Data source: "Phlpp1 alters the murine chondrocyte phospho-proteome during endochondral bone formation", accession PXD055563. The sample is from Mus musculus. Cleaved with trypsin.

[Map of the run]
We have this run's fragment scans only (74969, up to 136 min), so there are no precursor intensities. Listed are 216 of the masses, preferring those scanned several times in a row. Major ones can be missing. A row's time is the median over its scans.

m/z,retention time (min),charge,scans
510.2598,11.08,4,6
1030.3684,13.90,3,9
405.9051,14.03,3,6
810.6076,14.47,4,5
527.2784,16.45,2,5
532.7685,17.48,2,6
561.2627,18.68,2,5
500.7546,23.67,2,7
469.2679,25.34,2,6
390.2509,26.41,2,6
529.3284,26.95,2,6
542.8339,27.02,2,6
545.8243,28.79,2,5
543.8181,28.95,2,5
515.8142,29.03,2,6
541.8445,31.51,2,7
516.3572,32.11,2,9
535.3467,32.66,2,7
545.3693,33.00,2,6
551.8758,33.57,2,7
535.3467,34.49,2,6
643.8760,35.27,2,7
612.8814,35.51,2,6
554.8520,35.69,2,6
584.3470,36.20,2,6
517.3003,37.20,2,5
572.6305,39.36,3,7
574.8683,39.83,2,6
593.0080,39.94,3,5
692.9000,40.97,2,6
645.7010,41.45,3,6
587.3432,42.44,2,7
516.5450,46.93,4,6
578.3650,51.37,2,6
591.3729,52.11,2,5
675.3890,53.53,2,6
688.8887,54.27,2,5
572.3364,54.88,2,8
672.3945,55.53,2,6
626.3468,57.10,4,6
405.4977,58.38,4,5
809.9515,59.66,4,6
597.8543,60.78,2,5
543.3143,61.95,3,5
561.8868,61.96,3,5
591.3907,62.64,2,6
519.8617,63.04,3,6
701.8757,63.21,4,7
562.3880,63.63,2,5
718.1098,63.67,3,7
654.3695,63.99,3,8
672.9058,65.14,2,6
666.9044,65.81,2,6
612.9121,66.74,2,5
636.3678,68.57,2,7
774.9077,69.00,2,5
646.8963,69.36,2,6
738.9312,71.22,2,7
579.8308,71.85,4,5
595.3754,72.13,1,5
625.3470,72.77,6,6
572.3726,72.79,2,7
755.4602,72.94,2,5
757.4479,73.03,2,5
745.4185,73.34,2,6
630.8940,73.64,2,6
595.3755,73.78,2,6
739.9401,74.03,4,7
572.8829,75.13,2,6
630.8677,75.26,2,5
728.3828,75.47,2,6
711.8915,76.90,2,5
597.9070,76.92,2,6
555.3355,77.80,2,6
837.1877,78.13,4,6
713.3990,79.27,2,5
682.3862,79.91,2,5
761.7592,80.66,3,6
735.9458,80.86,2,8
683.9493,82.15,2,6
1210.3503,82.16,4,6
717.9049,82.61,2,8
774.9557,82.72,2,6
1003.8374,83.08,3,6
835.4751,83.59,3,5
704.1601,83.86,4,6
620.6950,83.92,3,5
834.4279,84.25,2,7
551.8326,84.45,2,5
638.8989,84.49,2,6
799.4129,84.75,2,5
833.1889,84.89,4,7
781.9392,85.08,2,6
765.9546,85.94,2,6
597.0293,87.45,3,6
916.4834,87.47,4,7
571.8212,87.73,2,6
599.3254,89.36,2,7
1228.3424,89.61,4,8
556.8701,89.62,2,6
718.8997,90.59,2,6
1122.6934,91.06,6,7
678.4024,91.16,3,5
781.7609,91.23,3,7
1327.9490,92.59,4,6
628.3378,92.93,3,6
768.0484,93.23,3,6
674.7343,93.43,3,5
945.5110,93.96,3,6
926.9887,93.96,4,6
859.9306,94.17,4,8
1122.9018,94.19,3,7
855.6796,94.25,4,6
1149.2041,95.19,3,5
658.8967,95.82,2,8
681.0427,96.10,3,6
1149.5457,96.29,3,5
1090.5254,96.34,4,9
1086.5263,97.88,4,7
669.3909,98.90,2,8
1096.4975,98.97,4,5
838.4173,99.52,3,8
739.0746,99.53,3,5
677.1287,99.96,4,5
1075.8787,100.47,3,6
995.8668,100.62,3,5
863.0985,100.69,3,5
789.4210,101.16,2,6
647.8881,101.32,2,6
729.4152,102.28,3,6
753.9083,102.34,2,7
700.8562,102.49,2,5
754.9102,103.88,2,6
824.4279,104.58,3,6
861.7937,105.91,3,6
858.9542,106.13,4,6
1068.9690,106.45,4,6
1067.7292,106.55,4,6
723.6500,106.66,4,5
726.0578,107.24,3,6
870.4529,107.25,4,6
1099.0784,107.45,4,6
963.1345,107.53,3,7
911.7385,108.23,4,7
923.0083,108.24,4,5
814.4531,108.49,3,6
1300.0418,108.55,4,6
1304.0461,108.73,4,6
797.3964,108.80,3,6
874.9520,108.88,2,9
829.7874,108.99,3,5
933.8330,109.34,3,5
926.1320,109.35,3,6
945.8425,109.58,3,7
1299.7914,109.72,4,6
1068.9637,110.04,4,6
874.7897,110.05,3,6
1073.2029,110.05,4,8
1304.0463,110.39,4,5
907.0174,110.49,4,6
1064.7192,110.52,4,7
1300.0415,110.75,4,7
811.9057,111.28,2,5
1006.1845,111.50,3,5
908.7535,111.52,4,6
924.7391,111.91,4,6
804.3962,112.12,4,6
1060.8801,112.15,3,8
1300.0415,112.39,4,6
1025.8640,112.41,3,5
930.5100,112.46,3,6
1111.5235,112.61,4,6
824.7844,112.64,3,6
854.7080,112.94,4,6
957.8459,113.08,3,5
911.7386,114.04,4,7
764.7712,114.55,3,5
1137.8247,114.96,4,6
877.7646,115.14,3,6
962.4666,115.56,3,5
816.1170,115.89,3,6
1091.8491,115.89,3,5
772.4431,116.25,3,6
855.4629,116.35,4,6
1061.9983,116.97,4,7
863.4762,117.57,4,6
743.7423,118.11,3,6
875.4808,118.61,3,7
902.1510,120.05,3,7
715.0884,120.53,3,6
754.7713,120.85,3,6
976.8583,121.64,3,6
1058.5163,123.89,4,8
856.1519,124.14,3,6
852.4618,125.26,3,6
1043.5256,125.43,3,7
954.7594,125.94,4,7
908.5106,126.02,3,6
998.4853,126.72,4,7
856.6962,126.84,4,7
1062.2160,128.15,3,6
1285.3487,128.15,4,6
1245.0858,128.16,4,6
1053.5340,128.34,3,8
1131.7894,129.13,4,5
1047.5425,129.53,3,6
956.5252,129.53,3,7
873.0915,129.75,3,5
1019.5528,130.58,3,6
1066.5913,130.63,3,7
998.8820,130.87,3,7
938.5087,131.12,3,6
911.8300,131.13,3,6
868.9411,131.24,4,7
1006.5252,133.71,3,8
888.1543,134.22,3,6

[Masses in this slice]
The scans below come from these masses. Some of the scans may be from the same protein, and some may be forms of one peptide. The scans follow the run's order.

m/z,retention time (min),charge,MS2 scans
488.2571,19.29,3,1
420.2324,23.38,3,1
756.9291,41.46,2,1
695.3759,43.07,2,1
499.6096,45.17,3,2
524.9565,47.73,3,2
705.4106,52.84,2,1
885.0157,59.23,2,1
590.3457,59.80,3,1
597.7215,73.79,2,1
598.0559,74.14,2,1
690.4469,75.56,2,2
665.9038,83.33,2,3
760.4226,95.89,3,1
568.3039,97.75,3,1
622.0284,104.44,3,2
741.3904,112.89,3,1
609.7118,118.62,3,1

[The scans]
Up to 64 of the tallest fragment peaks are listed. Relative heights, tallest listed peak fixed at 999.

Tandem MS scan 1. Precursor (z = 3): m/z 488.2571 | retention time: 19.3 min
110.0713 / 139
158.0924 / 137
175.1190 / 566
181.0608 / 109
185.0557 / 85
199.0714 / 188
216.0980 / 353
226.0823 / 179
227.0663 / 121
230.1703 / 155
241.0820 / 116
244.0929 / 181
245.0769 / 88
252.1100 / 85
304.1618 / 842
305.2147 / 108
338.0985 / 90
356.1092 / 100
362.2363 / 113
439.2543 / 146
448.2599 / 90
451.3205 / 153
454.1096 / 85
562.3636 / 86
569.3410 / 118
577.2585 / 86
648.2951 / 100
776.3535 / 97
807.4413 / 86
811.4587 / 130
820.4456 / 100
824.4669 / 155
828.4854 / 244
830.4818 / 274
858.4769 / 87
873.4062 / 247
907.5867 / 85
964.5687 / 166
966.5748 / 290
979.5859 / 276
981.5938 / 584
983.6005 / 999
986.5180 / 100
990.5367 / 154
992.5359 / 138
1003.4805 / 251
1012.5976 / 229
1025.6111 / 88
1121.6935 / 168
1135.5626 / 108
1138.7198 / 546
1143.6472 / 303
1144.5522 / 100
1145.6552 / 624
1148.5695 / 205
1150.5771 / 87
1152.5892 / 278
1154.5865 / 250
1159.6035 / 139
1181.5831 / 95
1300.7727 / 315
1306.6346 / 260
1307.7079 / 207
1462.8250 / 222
Best match: [TMTpro]-REPGAAGTDER - almost certain, 99%
From: Proline-rich protein 5 (Prr5, Q812A5)
Peak assignments:
mz,ion
175.1190,y1
304.1618,y2
577.2585,y5
648.2951,y6
776.3535,y8
873.4062,y9
1159.6035,b9
158.0924,y1-NH3
252.1100,y4-NH3^2+
562.3636,a2
305.2147,cleaved tag

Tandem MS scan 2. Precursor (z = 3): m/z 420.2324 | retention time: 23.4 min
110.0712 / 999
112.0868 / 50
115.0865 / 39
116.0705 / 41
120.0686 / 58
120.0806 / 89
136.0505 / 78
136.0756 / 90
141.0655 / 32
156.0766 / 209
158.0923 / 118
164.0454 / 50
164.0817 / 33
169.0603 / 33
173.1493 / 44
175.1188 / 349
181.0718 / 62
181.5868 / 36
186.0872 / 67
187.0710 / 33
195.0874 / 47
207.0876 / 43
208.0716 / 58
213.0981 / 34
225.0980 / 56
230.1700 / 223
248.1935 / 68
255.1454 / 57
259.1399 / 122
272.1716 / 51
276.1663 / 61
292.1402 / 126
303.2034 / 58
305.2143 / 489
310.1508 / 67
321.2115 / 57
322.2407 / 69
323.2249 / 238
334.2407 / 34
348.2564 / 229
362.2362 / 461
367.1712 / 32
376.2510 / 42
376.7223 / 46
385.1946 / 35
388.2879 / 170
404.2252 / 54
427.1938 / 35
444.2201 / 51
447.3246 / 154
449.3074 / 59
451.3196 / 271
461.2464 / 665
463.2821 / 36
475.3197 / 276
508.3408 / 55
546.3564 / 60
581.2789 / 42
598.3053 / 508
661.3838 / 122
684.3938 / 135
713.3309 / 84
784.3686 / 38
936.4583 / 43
Best match: [TMTpro]-GLAN[Deamidated]HGQTR - almost certain, 99%
From: Metastasis-associated protein MTA1 (Mta1, Q8K4B0)
Peak assignments:
mz,ion
175.1188,y1
276.1663,y2
404.2252,y3
461.2464,y4
598.3053,y5
713.3309,y6
784.3686,y7
362.2362,b1
475.3197,b2
546.3564,b3
661.3838,b4
158.0923,y1-NH3
259.1399,y2-NH3
444.2201,y4-NH3
581.2789,y5-NH3
334.2407,a1
447.3246,a2
186.0872,GQ internal
187.0710,AN[Deamidated] internal
195.0874,HG internal
110.0712,Imm-H
112.0868,Imm-R-NH3
305.2143,cleaved tag

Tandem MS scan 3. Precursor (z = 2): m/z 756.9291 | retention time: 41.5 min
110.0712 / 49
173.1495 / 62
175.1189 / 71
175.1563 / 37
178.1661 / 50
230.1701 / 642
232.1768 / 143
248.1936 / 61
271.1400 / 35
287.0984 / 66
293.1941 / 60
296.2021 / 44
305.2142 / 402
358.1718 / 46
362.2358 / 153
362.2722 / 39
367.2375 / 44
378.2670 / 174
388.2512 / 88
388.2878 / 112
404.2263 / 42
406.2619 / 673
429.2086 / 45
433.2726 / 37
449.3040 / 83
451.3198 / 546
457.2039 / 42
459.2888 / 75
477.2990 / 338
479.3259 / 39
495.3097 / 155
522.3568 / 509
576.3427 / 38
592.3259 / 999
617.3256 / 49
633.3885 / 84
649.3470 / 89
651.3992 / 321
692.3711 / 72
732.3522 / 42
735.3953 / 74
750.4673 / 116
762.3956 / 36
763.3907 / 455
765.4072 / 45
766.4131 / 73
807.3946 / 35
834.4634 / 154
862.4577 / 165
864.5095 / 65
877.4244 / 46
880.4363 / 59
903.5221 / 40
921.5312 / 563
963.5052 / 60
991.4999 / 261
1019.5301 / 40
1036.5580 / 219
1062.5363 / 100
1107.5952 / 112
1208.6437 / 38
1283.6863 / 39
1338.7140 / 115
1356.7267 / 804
Best match: [TMTpro]-TAN[Deamidated]GNVEAK[TMTpro] - almost certain, 99%
From: Metastasis-associated protein MTA1 (Mta1, Q8K4B0) (or a close relative)
Peak assignments:
mz,ion
451.3198,y1
522.3568,y2
651.3992,y3
750.4673,y4
864.5095,y5
921.5312,y6
1036.5580,y7
1107.5952,y8
406.2619,b1
477.2990,b2
592.3259,b3
649.3470,b4
763.3907,b5
862.4577,b6
991.4999,b7
1062.5363,b8
633.3885,y3-H2O
903.5221,y6-H2O
1019.5301,y7-NH3
459.2888,b2-H2O
378.2670,a1
449.3040,a2
735.3953,a5
834.4634,a6
963.5052,a7
271.1400,GNV internal
287.0984,N[Deamidated]GN internal
305.2142,cleaved tag

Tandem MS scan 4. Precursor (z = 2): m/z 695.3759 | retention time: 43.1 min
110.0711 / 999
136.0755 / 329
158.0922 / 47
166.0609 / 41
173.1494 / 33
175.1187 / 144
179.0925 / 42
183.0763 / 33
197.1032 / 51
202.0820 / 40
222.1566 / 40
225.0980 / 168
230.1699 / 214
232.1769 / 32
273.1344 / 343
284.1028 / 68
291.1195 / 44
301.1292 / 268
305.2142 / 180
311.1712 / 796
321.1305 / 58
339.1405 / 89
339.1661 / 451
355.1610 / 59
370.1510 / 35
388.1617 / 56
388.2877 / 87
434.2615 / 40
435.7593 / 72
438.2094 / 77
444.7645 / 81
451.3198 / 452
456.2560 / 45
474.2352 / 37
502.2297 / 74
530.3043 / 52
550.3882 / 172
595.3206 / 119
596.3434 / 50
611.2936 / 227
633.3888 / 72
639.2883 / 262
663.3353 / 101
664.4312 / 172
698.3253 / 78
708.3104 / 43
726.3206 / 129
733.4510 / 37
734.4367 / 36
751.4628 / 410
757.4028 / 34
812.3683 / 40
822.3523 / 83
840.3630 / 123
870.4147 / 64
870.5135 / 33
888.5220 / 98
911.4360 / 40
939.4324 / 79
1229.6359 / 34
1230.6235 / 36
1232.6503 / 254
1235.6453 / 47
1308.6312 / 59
Best match: unidentified

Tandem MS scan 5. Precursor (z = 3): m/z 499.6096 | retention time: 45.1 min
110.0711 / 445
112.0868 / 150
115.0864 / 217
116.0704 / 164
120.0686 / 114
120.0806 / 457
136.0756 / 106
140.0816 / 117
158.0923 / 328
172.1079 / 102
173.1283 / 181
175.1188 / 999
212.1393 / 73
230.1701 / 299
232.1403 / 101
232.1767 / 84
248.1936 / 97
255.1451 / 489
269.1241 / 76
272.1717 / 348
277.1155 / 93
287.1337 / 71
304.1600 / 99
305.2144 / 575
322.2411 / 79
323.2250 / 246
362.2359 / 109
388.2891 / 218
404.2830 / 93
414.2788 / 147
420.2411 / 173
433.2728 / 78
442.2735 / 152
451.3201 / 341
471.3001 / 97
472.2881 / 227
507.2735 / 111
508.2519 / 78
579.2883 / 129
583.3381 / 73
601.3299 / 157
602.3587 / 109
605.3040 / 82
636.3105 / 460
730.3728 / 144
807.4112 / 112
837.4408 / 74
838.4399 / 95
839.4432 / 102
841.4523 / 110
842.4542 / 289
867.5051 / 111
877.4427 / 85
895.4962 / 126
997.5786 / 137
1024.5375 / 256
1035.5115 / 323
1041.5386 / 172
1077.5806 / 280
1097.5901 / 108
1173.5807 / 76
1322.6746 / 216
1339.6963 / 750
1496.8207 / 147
Best match: [TMTpro]-RGTFEETVPR at M+1 - highly likely, 90%
From: IgE-binding protein (Iap, P03975)
Peak assignments:
mz,ion
175.1188,y1
272.1717,y2
472.2881,y4
601.3299,y5
730.3728,y6
877.4427,y7
1035.5115,y9
895.4962,b5
1024.5375,b6
158.0923,y1-NH3
255.1451,y2-NH3
602.3587,b3-NH3
867.5051,a5
112.0868,Imm-R-NH3
120.0806,Imm-F
305.2144,cleaved tag

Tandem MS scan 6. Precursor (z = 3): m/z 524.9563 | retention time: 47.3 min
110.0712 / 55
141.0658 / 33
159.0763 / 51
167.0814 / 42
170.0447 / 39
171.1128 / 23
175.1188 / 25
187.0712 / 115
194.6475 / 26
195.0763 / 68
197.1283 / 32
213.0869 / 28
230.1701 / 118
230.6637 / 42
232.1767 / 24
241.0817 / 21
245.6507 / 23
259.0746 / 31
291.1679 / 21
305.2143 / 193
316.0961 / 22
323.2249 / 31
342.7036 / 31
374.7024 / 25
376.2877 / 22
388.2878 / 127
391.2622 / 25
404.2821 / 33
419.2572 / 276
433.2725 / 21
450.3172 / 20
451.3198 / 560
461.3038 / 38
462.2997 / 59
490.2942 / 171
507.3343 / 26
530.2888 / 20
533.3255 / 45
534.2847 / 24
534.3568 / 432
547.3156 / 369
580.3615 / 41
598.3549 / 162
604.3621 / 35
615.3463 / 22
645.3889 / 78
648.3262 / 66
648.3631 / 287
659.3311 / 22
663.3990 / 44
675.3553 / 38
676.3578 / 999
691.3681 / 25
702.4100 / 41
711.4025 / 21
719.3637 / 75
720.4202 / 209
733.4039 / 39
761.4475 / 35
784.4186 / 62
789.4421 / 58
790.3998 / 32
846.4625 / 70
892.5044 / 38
Best match: [TMTpro]-NAGEIGEM[Oxidation]K[TMTpro] - almost certain, 99%
From: Isoform 2 of Y-box-binding protein 3 (Ybx3, Q9JKB3-2) (or a close relative)
Peak assignments:
mz,ion
451.3198,y1
598.3549,y2
784.4186,y4
419.2572,b1
490.2942,b2
547.3156,b3
676.3578,b4
789.4421,b5
846.4625,b6
534.3568,y2-CH4SO
291.1679,y2-NH3^2+
663.3990,y3-CH4SO
720.4202,y4-CH4SO
530.2888,b3-NH3
659.3311,b4-NH3
391.2622,a1
462.2997,a2
648.3631,a4
761.4475,a5
159.0763,GE-CO internal
171.1128,IG internal
187.0712,GE internal
305.2143,cleaved tag

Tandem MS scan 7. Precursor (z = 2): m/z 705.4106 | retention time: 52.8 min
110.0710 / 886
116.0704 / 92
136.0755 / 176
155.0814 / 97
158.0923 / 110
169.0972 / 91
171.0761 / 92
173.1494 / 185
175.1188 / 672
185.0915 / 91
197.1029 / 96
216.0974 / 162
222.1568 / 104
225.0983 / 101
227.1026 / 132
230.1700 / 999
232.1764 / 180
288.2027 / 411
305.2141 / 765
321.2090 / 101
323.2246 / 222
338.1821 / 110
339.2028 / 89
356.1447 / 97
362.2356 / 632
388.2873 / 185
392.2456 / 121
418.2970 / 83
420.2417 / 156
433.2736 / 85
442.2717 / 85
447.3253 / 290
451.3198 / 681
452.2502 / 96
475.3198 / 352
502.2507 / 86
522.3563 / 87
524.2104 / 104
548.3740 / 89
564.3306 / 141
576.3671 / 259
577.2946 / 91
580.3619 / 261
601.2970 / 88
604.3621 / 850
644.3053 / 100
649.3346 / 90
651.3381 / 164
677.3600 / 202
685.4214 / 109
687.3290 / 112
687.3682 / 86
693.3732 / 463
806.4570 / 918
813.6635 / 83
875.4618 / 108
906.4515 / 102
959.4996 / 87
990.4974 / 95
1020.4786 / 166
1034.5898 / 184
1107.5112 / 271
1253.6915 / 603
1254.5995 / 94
Best match: [TMTpro]-GLEPEEK[TMTpro] - highly likely, 95%
From: IgE-binding protein (Iap, P03975)
Peak assignments:
mz,ion
451.3198,y1
580.3619,y2
806.4570,y4
362.2356,b1
475.3198,b2
604.3621,b3
959.4996,b6
447.3253,a2
576.3671,a3
356.1447,EPE internal
305.2141,cleaved tag

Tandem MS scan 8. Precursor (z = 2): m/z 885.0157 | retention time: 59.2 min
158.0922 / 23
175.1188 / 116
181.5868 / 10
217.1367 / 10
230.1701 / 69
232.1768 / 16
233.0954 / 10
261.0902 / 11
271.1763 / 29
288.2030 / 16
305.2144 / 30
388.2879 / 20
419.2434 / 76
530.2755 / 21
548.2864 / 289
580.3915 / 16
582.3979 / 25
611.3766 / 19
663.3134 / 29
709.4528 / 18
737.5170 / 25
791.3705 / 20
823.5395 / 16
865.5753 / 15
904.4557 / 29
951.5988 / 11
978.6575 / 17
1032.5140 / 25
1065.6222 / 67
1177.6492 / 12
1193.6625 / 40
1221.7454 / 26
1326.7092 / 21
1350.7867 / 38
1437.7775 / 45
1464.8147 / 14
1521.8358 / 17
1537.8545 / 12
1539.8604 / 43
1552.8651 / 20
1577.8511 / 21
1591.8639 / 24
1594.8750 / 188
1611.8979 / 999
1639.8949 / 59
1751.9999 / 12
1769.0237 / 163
Best match: [TMTpro]-K[TMTpro]QLQDEMLR - almost certain, 99%
From: Prelamin-A/C (Lmna, P48678)
Peak assignments:
mz,ion
175.1188,y1
288.2030,y2
419.2434,y3
548.2864,y4
663.3134,y5
791.3705,y6
904.4557,y7
1032.5140,y8
737.5170,b1
865.5753,b2
978.6575,b3
1221.7454,b5
611.3766,b5^2+
1350.7867,b6
158.0922,y1-NH3
271.1763,y2-NH3
530.2755,y4-H2O
1769.0237,p
305.2144,cleaved tag

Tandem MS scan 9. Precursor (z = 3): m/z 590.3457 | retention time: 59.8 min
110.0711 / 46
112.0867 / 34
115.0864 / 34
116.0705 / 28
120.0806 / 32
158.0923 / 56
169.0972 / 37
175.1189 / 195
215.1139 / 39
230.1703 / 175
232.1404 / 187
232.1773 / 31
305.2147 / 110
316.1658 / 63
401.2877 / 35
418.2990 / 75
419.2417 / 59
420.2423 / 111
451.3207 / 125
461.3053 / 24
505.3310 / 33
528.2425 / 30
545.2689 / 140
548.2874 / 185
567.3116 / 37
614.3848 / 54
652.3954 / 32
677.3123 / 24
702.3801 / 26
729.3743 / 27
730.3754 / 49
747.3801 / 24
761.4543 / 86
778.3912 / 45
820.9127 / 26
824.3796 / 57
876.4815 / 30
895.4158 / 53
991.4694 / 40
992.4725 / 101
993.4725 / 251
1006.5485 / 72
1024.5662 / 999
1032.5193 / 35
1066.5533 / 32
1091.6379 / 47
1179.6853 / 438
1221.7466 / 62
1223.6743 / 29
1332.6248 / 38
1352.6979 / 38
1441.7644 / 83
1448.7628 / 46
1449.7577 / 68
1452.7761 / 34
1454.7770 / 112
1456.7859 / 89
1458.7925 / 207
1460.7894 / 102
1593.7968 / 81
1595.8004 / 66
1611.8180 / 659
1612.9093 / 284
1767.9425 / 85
The same neutral mass as scan 8, at another charge. Shared peaks include scan 8's b5, y1, y3, y4 and y8.
Best match: [TMTpro]-K[TMTpro]QLQDEMLR - highly likely, 90%
From: Prelamin-A/C (Lmna, P48678)
Peak assignments:
mz,ion
175.1189,y1
419.2417,y3
548.2874,y4
1032.5193,y8
1221.7466,b5
158.0923,y1-NH3
112.0867,Imm-R-NH3
305.2147,cleaved tag

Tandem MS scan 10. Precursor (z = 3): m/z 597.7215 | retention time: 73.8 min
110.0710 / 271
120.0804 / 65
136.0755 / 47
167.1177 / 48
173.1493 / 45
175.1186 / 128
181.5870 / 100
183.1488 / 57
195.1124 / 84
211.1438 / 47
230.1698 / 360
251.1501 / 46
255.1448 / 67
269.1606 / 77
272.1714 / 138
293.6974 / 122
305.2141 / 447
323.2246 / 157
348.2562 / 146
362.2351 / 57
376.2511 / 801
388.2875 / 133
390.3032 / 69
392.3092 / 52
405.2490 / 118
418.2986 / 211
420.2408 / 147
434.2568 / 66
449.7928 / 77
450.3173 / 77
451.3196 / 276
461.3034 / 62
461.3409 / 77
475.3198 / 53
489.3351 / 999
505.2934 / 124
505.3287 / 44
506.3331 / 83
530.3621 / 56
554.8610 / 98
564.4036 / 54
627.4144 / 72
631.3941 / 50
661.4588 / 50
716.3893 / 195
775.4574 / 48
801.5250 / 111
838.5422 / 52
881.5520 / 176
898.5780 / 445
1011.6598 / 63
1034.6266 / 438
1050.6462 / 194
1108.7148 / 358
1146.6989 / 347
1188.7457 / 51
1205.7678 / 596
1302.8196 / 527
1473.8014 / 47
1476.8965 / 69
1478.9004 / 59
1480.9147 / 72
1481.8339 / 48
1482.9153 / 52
Best match: [TMTpro]-AIPPPLPPK[TMTpro]PR - almost certain, 99%
From: Mitogen-activated protein kinase kinase kinase kinase 5 (Map4k5, Q8BPM2)
Peak assignments:
mz,ion
175.1186,y1
272.1714,y2
801.5250,y4
898.5780,y5
449.7928,y5^2+
1011.6598,y6
506.3331,y6^2+
1108.7148,y7
554.8610,y7^2+
1205.7678,y8
1302.8196,y9
376.2511,b1
489.3351,b2
255.1448,y2-NH3
881.5520,y5-NH3
1188.7457,y8-NH3
348.2562,a1
461.3409,a2
167.1177,PP-CO internal
183.1488,IP-CO internal
195.1124,PP internal
211.1438,IP internal
405.2490,IPPP internal
530.3621,PK[TMTpro] internal
627.4144,PPK[TMTpro] internal
305.2141,cleaved tag

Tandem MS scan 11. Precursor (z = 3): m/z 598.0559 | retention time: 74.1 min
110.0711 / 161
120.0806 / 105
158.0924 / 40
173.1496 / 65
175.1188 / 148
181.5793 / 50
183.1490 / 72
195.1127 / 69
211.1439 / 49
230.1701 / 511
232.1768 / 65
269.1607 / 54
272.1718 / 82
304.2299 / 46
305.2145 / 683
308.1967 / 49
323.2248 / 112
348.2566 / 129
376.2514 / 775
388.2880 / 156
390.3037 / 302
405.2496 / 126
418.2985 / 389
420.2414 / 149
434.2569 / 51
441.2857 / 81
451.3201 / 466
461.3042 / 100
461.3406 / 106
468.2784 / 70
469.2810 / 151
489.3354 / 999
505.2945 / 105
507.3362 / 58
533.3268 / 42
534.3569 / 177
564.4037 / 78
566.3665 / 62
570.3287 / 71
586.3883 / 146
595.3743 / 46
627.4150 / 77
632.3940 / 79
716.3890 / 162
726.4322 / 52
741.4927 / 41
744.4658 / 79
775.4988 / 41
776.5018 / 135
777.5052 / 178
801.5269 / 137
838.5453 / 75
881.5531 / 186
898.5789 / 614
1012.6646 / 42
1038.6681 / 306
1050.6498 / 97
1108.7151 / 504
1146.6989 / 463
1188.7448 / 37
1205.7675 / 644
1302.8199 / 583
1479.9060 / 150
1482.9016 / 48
Best match: [TMTpro]-AIPPPLPPK[TMTpro]PR at M+1 - almost certain, 99%
From: Mitogen-activated protein kinase kinase kinase kinase 5 (Map4k5, Q8BPM2)
Peak assignments:
mz,ion
175.1188,y1
272.1718,y2
801.5269,y4
898.5789,y5
1108.7151,y7
1205.7675,y8
1302.8199,y9
376.2514,b1
489.3354,b2
586.3883,b3
158.0924,y1-NH3
881.5531,y5-NH3
1188.7448,y8-NH3
348.2566,a1
461.3406,a2
183.1490,IP-CO internal
195.1127,PP internal
211.1439,IP internal
308.1967,IPP internal
405.2496,IPPP internal
627.4150,PPK[TMTpro] internal
305.2145,cleaved tag

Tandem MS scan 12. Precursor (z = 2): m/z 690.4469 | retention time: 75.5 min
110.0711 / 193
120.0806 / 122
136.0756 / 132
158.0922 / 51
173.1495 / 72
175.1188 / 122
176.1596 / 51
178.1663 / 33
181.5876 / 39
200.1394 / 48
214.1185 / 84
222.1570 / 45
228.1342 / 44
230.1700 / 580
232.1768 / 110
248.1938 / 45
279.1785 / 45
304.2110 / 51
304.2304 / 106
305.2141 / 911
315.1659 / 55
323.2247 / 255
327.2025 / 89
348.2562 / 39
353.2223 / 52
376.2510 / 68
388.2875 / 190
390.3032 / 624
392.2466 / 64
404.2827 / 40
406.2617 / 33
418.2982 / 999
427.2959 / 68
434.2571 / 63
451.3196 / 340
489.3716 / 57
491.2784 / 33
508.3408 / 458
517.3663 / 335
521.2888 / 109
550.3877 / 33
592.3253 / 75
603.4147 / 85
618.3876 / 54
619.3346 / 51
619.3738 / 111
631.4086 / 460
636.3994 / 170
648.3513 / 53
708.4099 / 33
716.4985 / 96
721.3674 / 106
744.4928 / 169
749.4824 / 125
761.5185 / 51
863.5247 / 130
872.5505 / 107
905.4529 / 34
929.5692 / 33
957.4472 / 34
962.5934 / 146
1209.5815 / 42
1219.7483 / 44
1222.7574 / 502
Best match: [TMTpro]-IVNLQGK[TMTpro] - almost certain, 99%
From: Mitogen-activated protein kinase kinase kinase kinase 5 (Map4k5, Q8BPM2)
Peak assignments:
mz,ion
451.3196,y1
508.3408,y2
636.3994,y3
749.4824,y4
863.5247,y5
962.5934,y6
418.2982,b1
517.3663,b2
631.4086,b3
744.4928,b4
872.5505,b5
929.5692,b6
618.3876,y3-H2O
619.3738,y3-NH3
390.3032,a1
489.3716,a2
603.4147,a3
716.4985,a4
200.1394,NL-CO internal
214.1185,VN internal
228.1342,NL internal
327.2025,VNL internal
305.2141,cleaved tag

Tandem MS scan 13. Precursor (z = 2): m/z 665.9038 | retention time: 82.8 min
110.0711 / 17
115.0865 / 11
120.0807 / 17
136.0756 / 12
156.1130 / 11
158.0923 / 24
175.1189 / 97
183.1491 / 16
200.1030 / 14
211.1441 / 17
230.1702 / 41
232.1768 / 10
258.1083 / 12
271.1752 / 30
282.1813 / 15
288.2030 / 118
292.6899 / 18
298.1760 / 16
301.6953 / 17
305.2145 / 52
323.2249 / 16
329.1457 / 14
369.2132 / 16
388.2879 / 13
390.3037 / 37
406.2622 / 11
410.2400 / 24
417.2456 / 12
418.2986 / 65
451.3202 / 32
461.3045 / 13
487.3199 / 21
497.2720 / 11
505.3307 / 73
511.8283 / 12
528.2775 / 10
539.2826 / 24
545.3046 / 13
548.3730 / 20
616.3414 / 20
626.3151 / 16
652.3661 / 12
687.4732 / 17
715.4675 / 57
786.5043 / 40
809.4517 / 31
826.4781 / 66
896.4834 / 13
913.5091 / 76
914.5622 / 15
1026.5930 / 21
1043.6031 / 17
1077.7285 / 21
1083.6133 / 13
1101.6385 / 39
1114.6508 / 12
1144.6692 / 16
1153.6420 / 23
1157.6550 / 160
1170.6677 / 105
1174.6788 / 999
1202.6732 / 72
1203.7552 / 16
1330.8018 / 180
Best match: [TMTpro]-LSPLAQELR - almost certain, 99%
From: Apolipoprotein A-I (APOA1, P15497, Bos taurus), a common contaminant
Peak assignments:
mz,ion
175.1189,y1
288.2030,y2
417.2456,y3
545.3046,y4
616.3414,y5
826.4781,y7
913.5091,y8
418.2986,b1
505.3307,b2
715.4675,b4
786.5043,b5
914.5622,b6
1043.6031,b7
158.0923,y1-NH3
271.1752,y2-NH3
528.2775,y4-NH3
809.4517,y7-NH3
896.4834,y8-NH3
487.3199,b2-H2O
390.3037,a1
687.4732,a4
1330.8018,p
282.1813,PLA internal
298.1760,SPL internal
329.1457,AQE internal
369.2132,SPLA internal
410.2400,PLAQ internal
539.2826,PLAQE internal
652.3661,PLAQEL internal
305.2145,cleaved tag

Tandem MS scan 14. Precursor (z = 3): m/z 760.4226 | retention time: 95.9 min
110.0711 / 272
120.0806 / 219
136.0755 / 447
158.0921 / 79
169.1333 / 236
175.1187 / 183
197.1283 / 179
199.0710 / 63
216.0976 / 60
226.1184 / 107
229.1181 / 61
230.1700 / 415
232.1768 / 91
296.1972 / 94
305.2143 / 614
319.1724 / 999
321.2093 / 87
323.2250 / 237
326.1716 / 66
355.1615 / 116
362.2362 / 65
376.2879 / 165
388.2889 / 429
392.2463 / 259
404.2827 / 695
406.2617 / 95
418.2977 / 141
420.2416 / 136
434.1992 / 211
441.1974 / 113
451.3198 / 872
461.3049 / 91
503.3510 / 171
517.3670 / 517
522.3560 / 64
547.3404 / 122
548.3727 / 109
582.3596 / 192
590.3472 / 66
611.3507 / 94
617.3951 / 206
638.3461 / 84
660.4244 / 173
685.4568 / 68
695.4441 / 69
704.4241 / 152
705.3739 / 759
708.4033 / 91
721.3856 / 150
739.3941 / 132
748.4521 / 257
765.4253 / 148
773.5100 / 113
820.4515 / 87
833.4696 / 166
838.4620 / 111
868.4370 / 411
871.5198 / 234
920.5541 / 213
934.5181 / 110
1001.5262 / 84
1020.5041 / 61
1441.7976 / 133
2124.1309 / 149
Best match: [TMTpro]-DFATVYVEAIK[TMTpro]DSGR - almost certain, 99%
From: Apolipoprotein A-I (APOA1, P15497, Bos taurus), a common contaminant
Peak assignments:
mz,ion
175.1187,y1
319.1724,y3
434.1992,y4
1441.7976,y10
420.2416,b1
638.3461,b3
739.3941,b4
838.4620,b5
1001.5262,b6
158.0921,y1-NH3
721.3856,b4-H2O
820.4515,b5-H2O
392.2463,a1
748.4521,IK[TMTpro]DS internal
120.0806,Imm-F
136.0755,Imm-Y
305.2143,cleaved tag
Probably co-isolated: [TMTpro]-VVNSETPVVVDFHAQWC[Carbamidomethyl]GPC[Carbamidomethyl]K[TMTpro] (4+, m/z 760.14): y1 451.3198, b2 503.3510, y2 611.3507, b3 617.3951, b4 704.4241, y3 708.4033, y4 765.4253, b5 833.4696, b6 934.5181

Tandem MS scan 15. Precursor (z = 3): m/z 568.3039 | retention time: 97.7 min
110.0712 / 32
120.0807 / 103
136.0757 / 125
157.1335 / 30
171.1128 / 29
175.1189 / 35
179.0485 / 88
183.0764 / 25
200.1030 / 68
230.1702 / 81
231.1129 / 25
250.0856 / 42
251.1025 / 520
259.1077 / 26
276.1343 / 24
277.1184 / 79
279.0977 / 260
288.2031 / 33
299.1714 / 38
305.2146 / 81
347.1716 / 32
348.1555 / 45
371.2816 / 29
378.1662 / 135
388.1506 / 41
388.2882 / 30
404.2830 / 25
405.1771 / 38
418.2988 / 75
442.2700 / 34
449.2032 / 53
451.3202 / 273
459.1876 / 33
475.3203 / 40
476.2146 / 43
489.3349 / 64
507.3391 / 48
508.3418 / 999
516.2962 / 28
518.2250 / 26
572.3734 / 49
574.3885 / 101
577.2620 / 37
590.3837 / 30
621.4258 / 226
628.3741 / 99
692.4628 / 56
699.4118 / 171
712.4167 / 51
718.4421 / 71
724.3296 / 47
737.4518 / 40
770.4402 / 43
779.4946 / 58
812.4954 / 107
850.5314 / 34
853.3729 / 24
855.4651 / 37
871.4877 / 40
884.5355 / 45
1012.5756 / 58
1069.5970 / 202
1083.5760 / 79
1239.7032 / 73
Best match: DYVAQFEASALGK[TMTpro] - almost certain, 99%
From: Apolipoprotein A-I (APOA1, P15497, Bos taurus), a common contaminant
Peak assignments:
mz,ion
451.3202,y1
508.3418,y2
621.4258,y3
692.4628,y4
779.4946,y5
850.5314,y6
279.0977,b2
378.1662,b3
449.2032,b4
577.2620,b5
724.3296,b6
853.3729,b7
251.1025,a2
171.1128,VA internal
200.1030,AQ internal
259.1077,FE-H2O internal
276.1343,QF internal
277.1184,FE internal
299.1714,VAQ internal
347.1716,AQF internal
348.1555,FEA internal
405.1771,QFE internal
476.2146,AQFE internal
120.0807,Imm-F
136.0757,Imm-Y
305.2146,cleaved tag

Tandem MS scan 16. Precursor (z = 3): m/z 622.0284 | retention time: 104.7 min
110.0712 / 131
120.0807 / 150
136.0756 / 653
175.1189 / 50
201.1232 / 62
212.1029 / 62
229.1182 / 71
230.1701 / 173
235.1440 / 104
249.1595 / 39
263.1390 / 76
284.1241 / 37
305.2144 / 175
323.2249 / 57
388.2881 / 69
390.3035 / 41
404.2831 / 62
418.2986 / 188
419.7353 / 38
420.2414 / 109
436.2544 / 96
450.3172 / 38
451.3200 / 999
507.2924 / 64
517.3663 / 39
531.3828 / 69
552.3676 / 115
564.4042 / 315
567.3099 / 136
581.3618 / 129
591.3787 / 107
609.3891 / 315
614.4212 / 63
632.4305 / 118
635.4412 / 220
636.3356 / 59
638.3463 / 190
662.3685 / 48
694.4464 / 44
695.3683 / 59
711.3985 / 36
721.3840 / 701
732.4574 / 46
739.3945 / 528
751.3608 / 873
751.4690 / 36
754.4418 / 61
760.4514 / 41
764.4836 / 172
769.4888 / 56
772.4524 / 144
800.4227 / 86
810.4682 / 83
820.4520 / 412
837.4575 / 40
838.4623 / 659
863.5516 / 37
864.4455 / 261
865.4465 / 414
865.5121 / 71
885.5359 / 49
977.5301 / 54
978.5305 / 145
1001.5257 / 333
Compared with scan 14, this peptide measures about 415.18 Da lighter. Shared peaks include scan 14's b1, b3, b4, b5 and b6.
Best match: [TMTpro]-DFATVYVEAIK[TMTpro] - almost certain, 99%
From: Apolipoprotein A-I (APOA1, P15497, Bos taurus), a common contaminant
Peak assignments:
mz,ion
451.3200,y1
564.4042,y2
635.4412,y3
764.4836,y4
863.5516,y5
420.2414,b1
567.3099,b2
638.3463,b3
739.3945,b4
838.4623,b5
1001.5257,b6
721.3840,b4-H2O
820.4520,b5-H2O
711.3985,a4
810.4682,a5
201.1232,TV internal
229.1182,VE internal
235.1440,VY-CO internal
263.1390,VY internal
120.0807,Imm-F
136.0756,Imm-Y
305.2144,cleaved tag
Probably co-isolated: [TMTpro]-MAEDLILYGTK[TMTpro] (3+, m/z 621.36): b2 507.2924, y2 552.3676, y3 609.3891, b3 636.3356, b4 751.3608, y4 772.4524, b5 864.4455, y5 885.5359, b6 977.5301

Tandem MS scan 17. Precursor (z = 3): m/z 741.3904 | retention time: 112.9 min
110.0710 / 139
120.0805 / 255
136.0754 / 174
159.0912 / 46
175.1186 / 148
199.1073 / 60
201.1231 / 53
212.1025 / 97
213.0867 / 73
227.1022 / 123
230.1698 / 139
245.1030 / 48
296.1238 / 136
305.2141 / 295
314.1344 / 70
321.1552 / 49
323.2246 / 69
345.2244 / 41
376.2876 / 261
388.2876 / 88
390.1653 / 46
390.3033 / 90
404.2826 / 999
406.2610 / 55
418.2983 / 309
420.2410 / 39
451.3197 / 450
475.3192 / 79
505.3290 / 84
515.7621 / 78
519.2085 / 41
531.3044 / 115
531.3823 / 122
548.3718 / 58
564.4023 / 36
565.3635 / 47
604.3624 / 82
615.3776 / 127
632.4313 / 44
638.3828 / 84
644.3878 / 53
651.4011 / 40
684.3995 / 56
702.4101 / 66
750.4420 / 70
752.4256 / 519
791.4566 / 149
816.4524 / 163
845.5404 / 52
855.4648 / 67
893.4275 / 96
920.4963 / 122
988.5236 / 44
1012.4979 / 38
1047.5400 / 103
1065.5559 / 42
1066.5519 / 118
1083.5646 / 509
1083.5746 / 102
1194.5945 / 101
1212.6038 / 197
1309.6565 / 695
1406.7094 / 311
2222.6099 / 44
Best match: [TMTpro]-VPNSNPPEYEFLWGLR - almost certain, 99%
From: Melanoma-associated antigen D1 (Maged1, Q9QYH6)
Peak assignments:
mz,ion
175.1186,y1
345.2244,y3
531.3044,y4
644.3878,y5
791.4566,y6
920.4963,y7
1083.5646,y8
1212.6038,y9
1309.6565,y10
1406.7094,y11
404.2826,b1
615.3776,b3
702.4101,b4
816.4524,b5
1065.5559,y8-H2O
1194.5945,y9-H2O
684.3995,b4-H2O
376.2876,a1
199.1073,PE-CO internal
212.1025,PN internal
227.1022,PE internal
390.1653,PEY internal
519.2085,PEYE internal
120.0805,Imm-F
136.0754,Imm-Y
159.0912,Imm-W
305.2141,cleaved tag

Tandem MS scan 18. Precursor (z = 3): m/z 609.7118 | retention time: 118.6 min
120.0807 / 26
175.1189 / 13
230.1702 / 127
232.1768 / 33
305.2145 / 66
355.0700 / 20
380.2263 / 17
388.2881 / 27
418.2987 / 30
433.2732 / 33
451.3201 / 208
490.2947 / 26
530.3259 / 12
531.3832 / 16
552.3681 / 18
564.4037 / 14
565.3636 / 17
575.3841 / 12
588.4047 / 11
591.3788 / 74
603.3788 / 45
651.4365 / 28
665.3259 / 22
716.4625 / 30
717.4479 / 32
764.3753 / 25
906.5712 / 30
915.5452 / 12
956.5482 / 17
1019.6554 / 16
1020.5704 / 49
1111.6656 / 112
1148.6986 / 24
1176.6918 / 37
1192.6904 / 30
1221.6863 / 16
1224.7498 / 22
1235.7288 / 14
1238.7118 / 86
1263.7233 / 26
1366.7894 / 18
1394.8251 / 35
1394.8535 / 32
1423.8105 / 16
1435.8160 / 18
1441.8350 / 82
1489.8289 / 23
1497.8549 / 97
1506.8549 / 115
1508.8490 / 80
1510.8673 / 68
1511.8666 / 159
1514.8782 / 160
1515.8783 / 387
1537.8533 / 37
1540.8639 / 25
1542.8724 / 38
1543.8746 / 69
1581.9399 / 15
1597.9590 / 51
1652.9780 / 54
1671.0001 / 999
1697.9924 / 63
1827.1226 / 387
Best match: [TMTpro]-QGLLPVLESLK[TMTpro] with a sodium ion in place of a proton (+21.982 Da) (unlocalised) - about even, 40% or something else - about even, 60%
From: Apolipoprotein A-I (APOA1, P15497, Bos taurus), a common contaminant, if the peptide is right
Peak assignments:
mz,ion
451.3201,y1
564.4037,y2
651.4365,y3
915.5452,y5
1111.6656,y7
1224.7498,y8
1394.8535,y10
433.2732,b1
490.2947,b2
603.3788,b3
716.4625,b4
1176.6918,b8
1263.7233,b9
575.3841,a3
1148.6986,a8
1235.7288,a9
1827.1226,p
305.2145,cleaved tag

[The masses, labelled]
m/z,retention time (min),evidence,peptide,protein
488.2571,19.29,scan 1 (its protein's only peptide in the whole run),[TMTpro]-REPGAAGTDER,Prr5 (rests on one peptide)
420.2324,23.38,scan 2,[TMTpro]-GLAN[Deamidated]HGQTR,Mta1
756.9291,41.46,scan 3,[TMTpro]-TAN[Deamidated]GNVEAK[TMTpro],Mta1 (or a close relative)
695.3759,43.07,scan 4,unassigned,-
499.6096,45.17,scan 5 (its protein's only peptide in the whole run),[TMTpro]-RGTFEETVPR at M+1,Iap (rests on one peptide)
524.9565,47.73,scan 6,[TMTpro]-NAGEIGEM[Oxidation]K[TMTpro],Ybx3 (or a close relative)
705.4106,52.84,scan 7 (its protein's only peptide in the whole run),[TMTpro]-GLEPEEK[TMTpro],Iap (rests on one peptide)
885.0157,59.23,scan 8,[TMTpro]-K[TMTpro]QLQDEMLR,Lmna
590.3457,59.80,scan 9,[TMTpro]-K[TMTpro]QLQDEMLR,Lmna
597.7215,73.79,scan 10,[TMTpro]-AIPPPLPPK[TMTpro]PR,Map4k5
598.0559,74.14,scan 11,[TMTpro]-AIPPPLPPK[TMTpro]PR at M+1,Map4k5
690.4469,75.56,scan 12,[TMTpro]-IVNLQGK[TMTpro],Map4k5
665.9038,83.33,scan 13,[TMTpro]-LSPLAQELR,"APOA1 of Bos taurus, a contaminant"
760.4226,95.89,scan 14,[TMTpro]-DFATVYVEAIK[TMTpro]DSGR,"APOA1 of Bos taurus, a contaminant"
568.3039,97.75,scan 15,DYVAQFEASALGK[TMTpro],"APOA1 of Bos taurus, a contaminant"
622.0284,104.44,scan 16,[TMTpro]-DFATVYVEAIK[TMTpro],"APOA1 of Bos taurus, a contaminant"
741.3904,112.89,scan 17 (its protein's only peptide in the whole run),[TMTpro]-VPNSNPPEYEFLWGLR,Maged1 (rests on one peptide)
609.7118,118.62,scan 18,[TMTpro]-QGLLPVLESLK[TMTpro] with a sodium ion in place of a proton (+21.982 Da); the site is not settled (only a guess),"APOA1 of Bos taurus, a contaminant, if the peptide is right"

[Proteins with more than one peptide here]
- Scans 2 and 3: 2 peptides of Metastasis-associated protein MTA1 (Mta1, Q8K4B0). These scans cover residues 33-41 and 605-613 of its 715 residues. 1 of the peptides could also come from a close relative.
- Scans 5 and 7: 2 peptides of IgE-binding protein (Iap, P03975). These scans cover residues 68-74 and 492-501 of its 557 residues.
- Scans 10, 11 and 12: 2 peptides of Mitogen-activated protein kinase kinase kinase kinase 5 (Map4k5, Q8BPM2). These scans cover residues 387-397 and 750-756 of its 847 residues.
- Scans 13, 14, 15 and 16: 4 peptides of Apolipoprotein A-I (APOA1, P15497, Bos taurus), a common contaminant. These scans cover residues 36-63 and 164-172 of its 265 residues. Scan 18 may belong here too.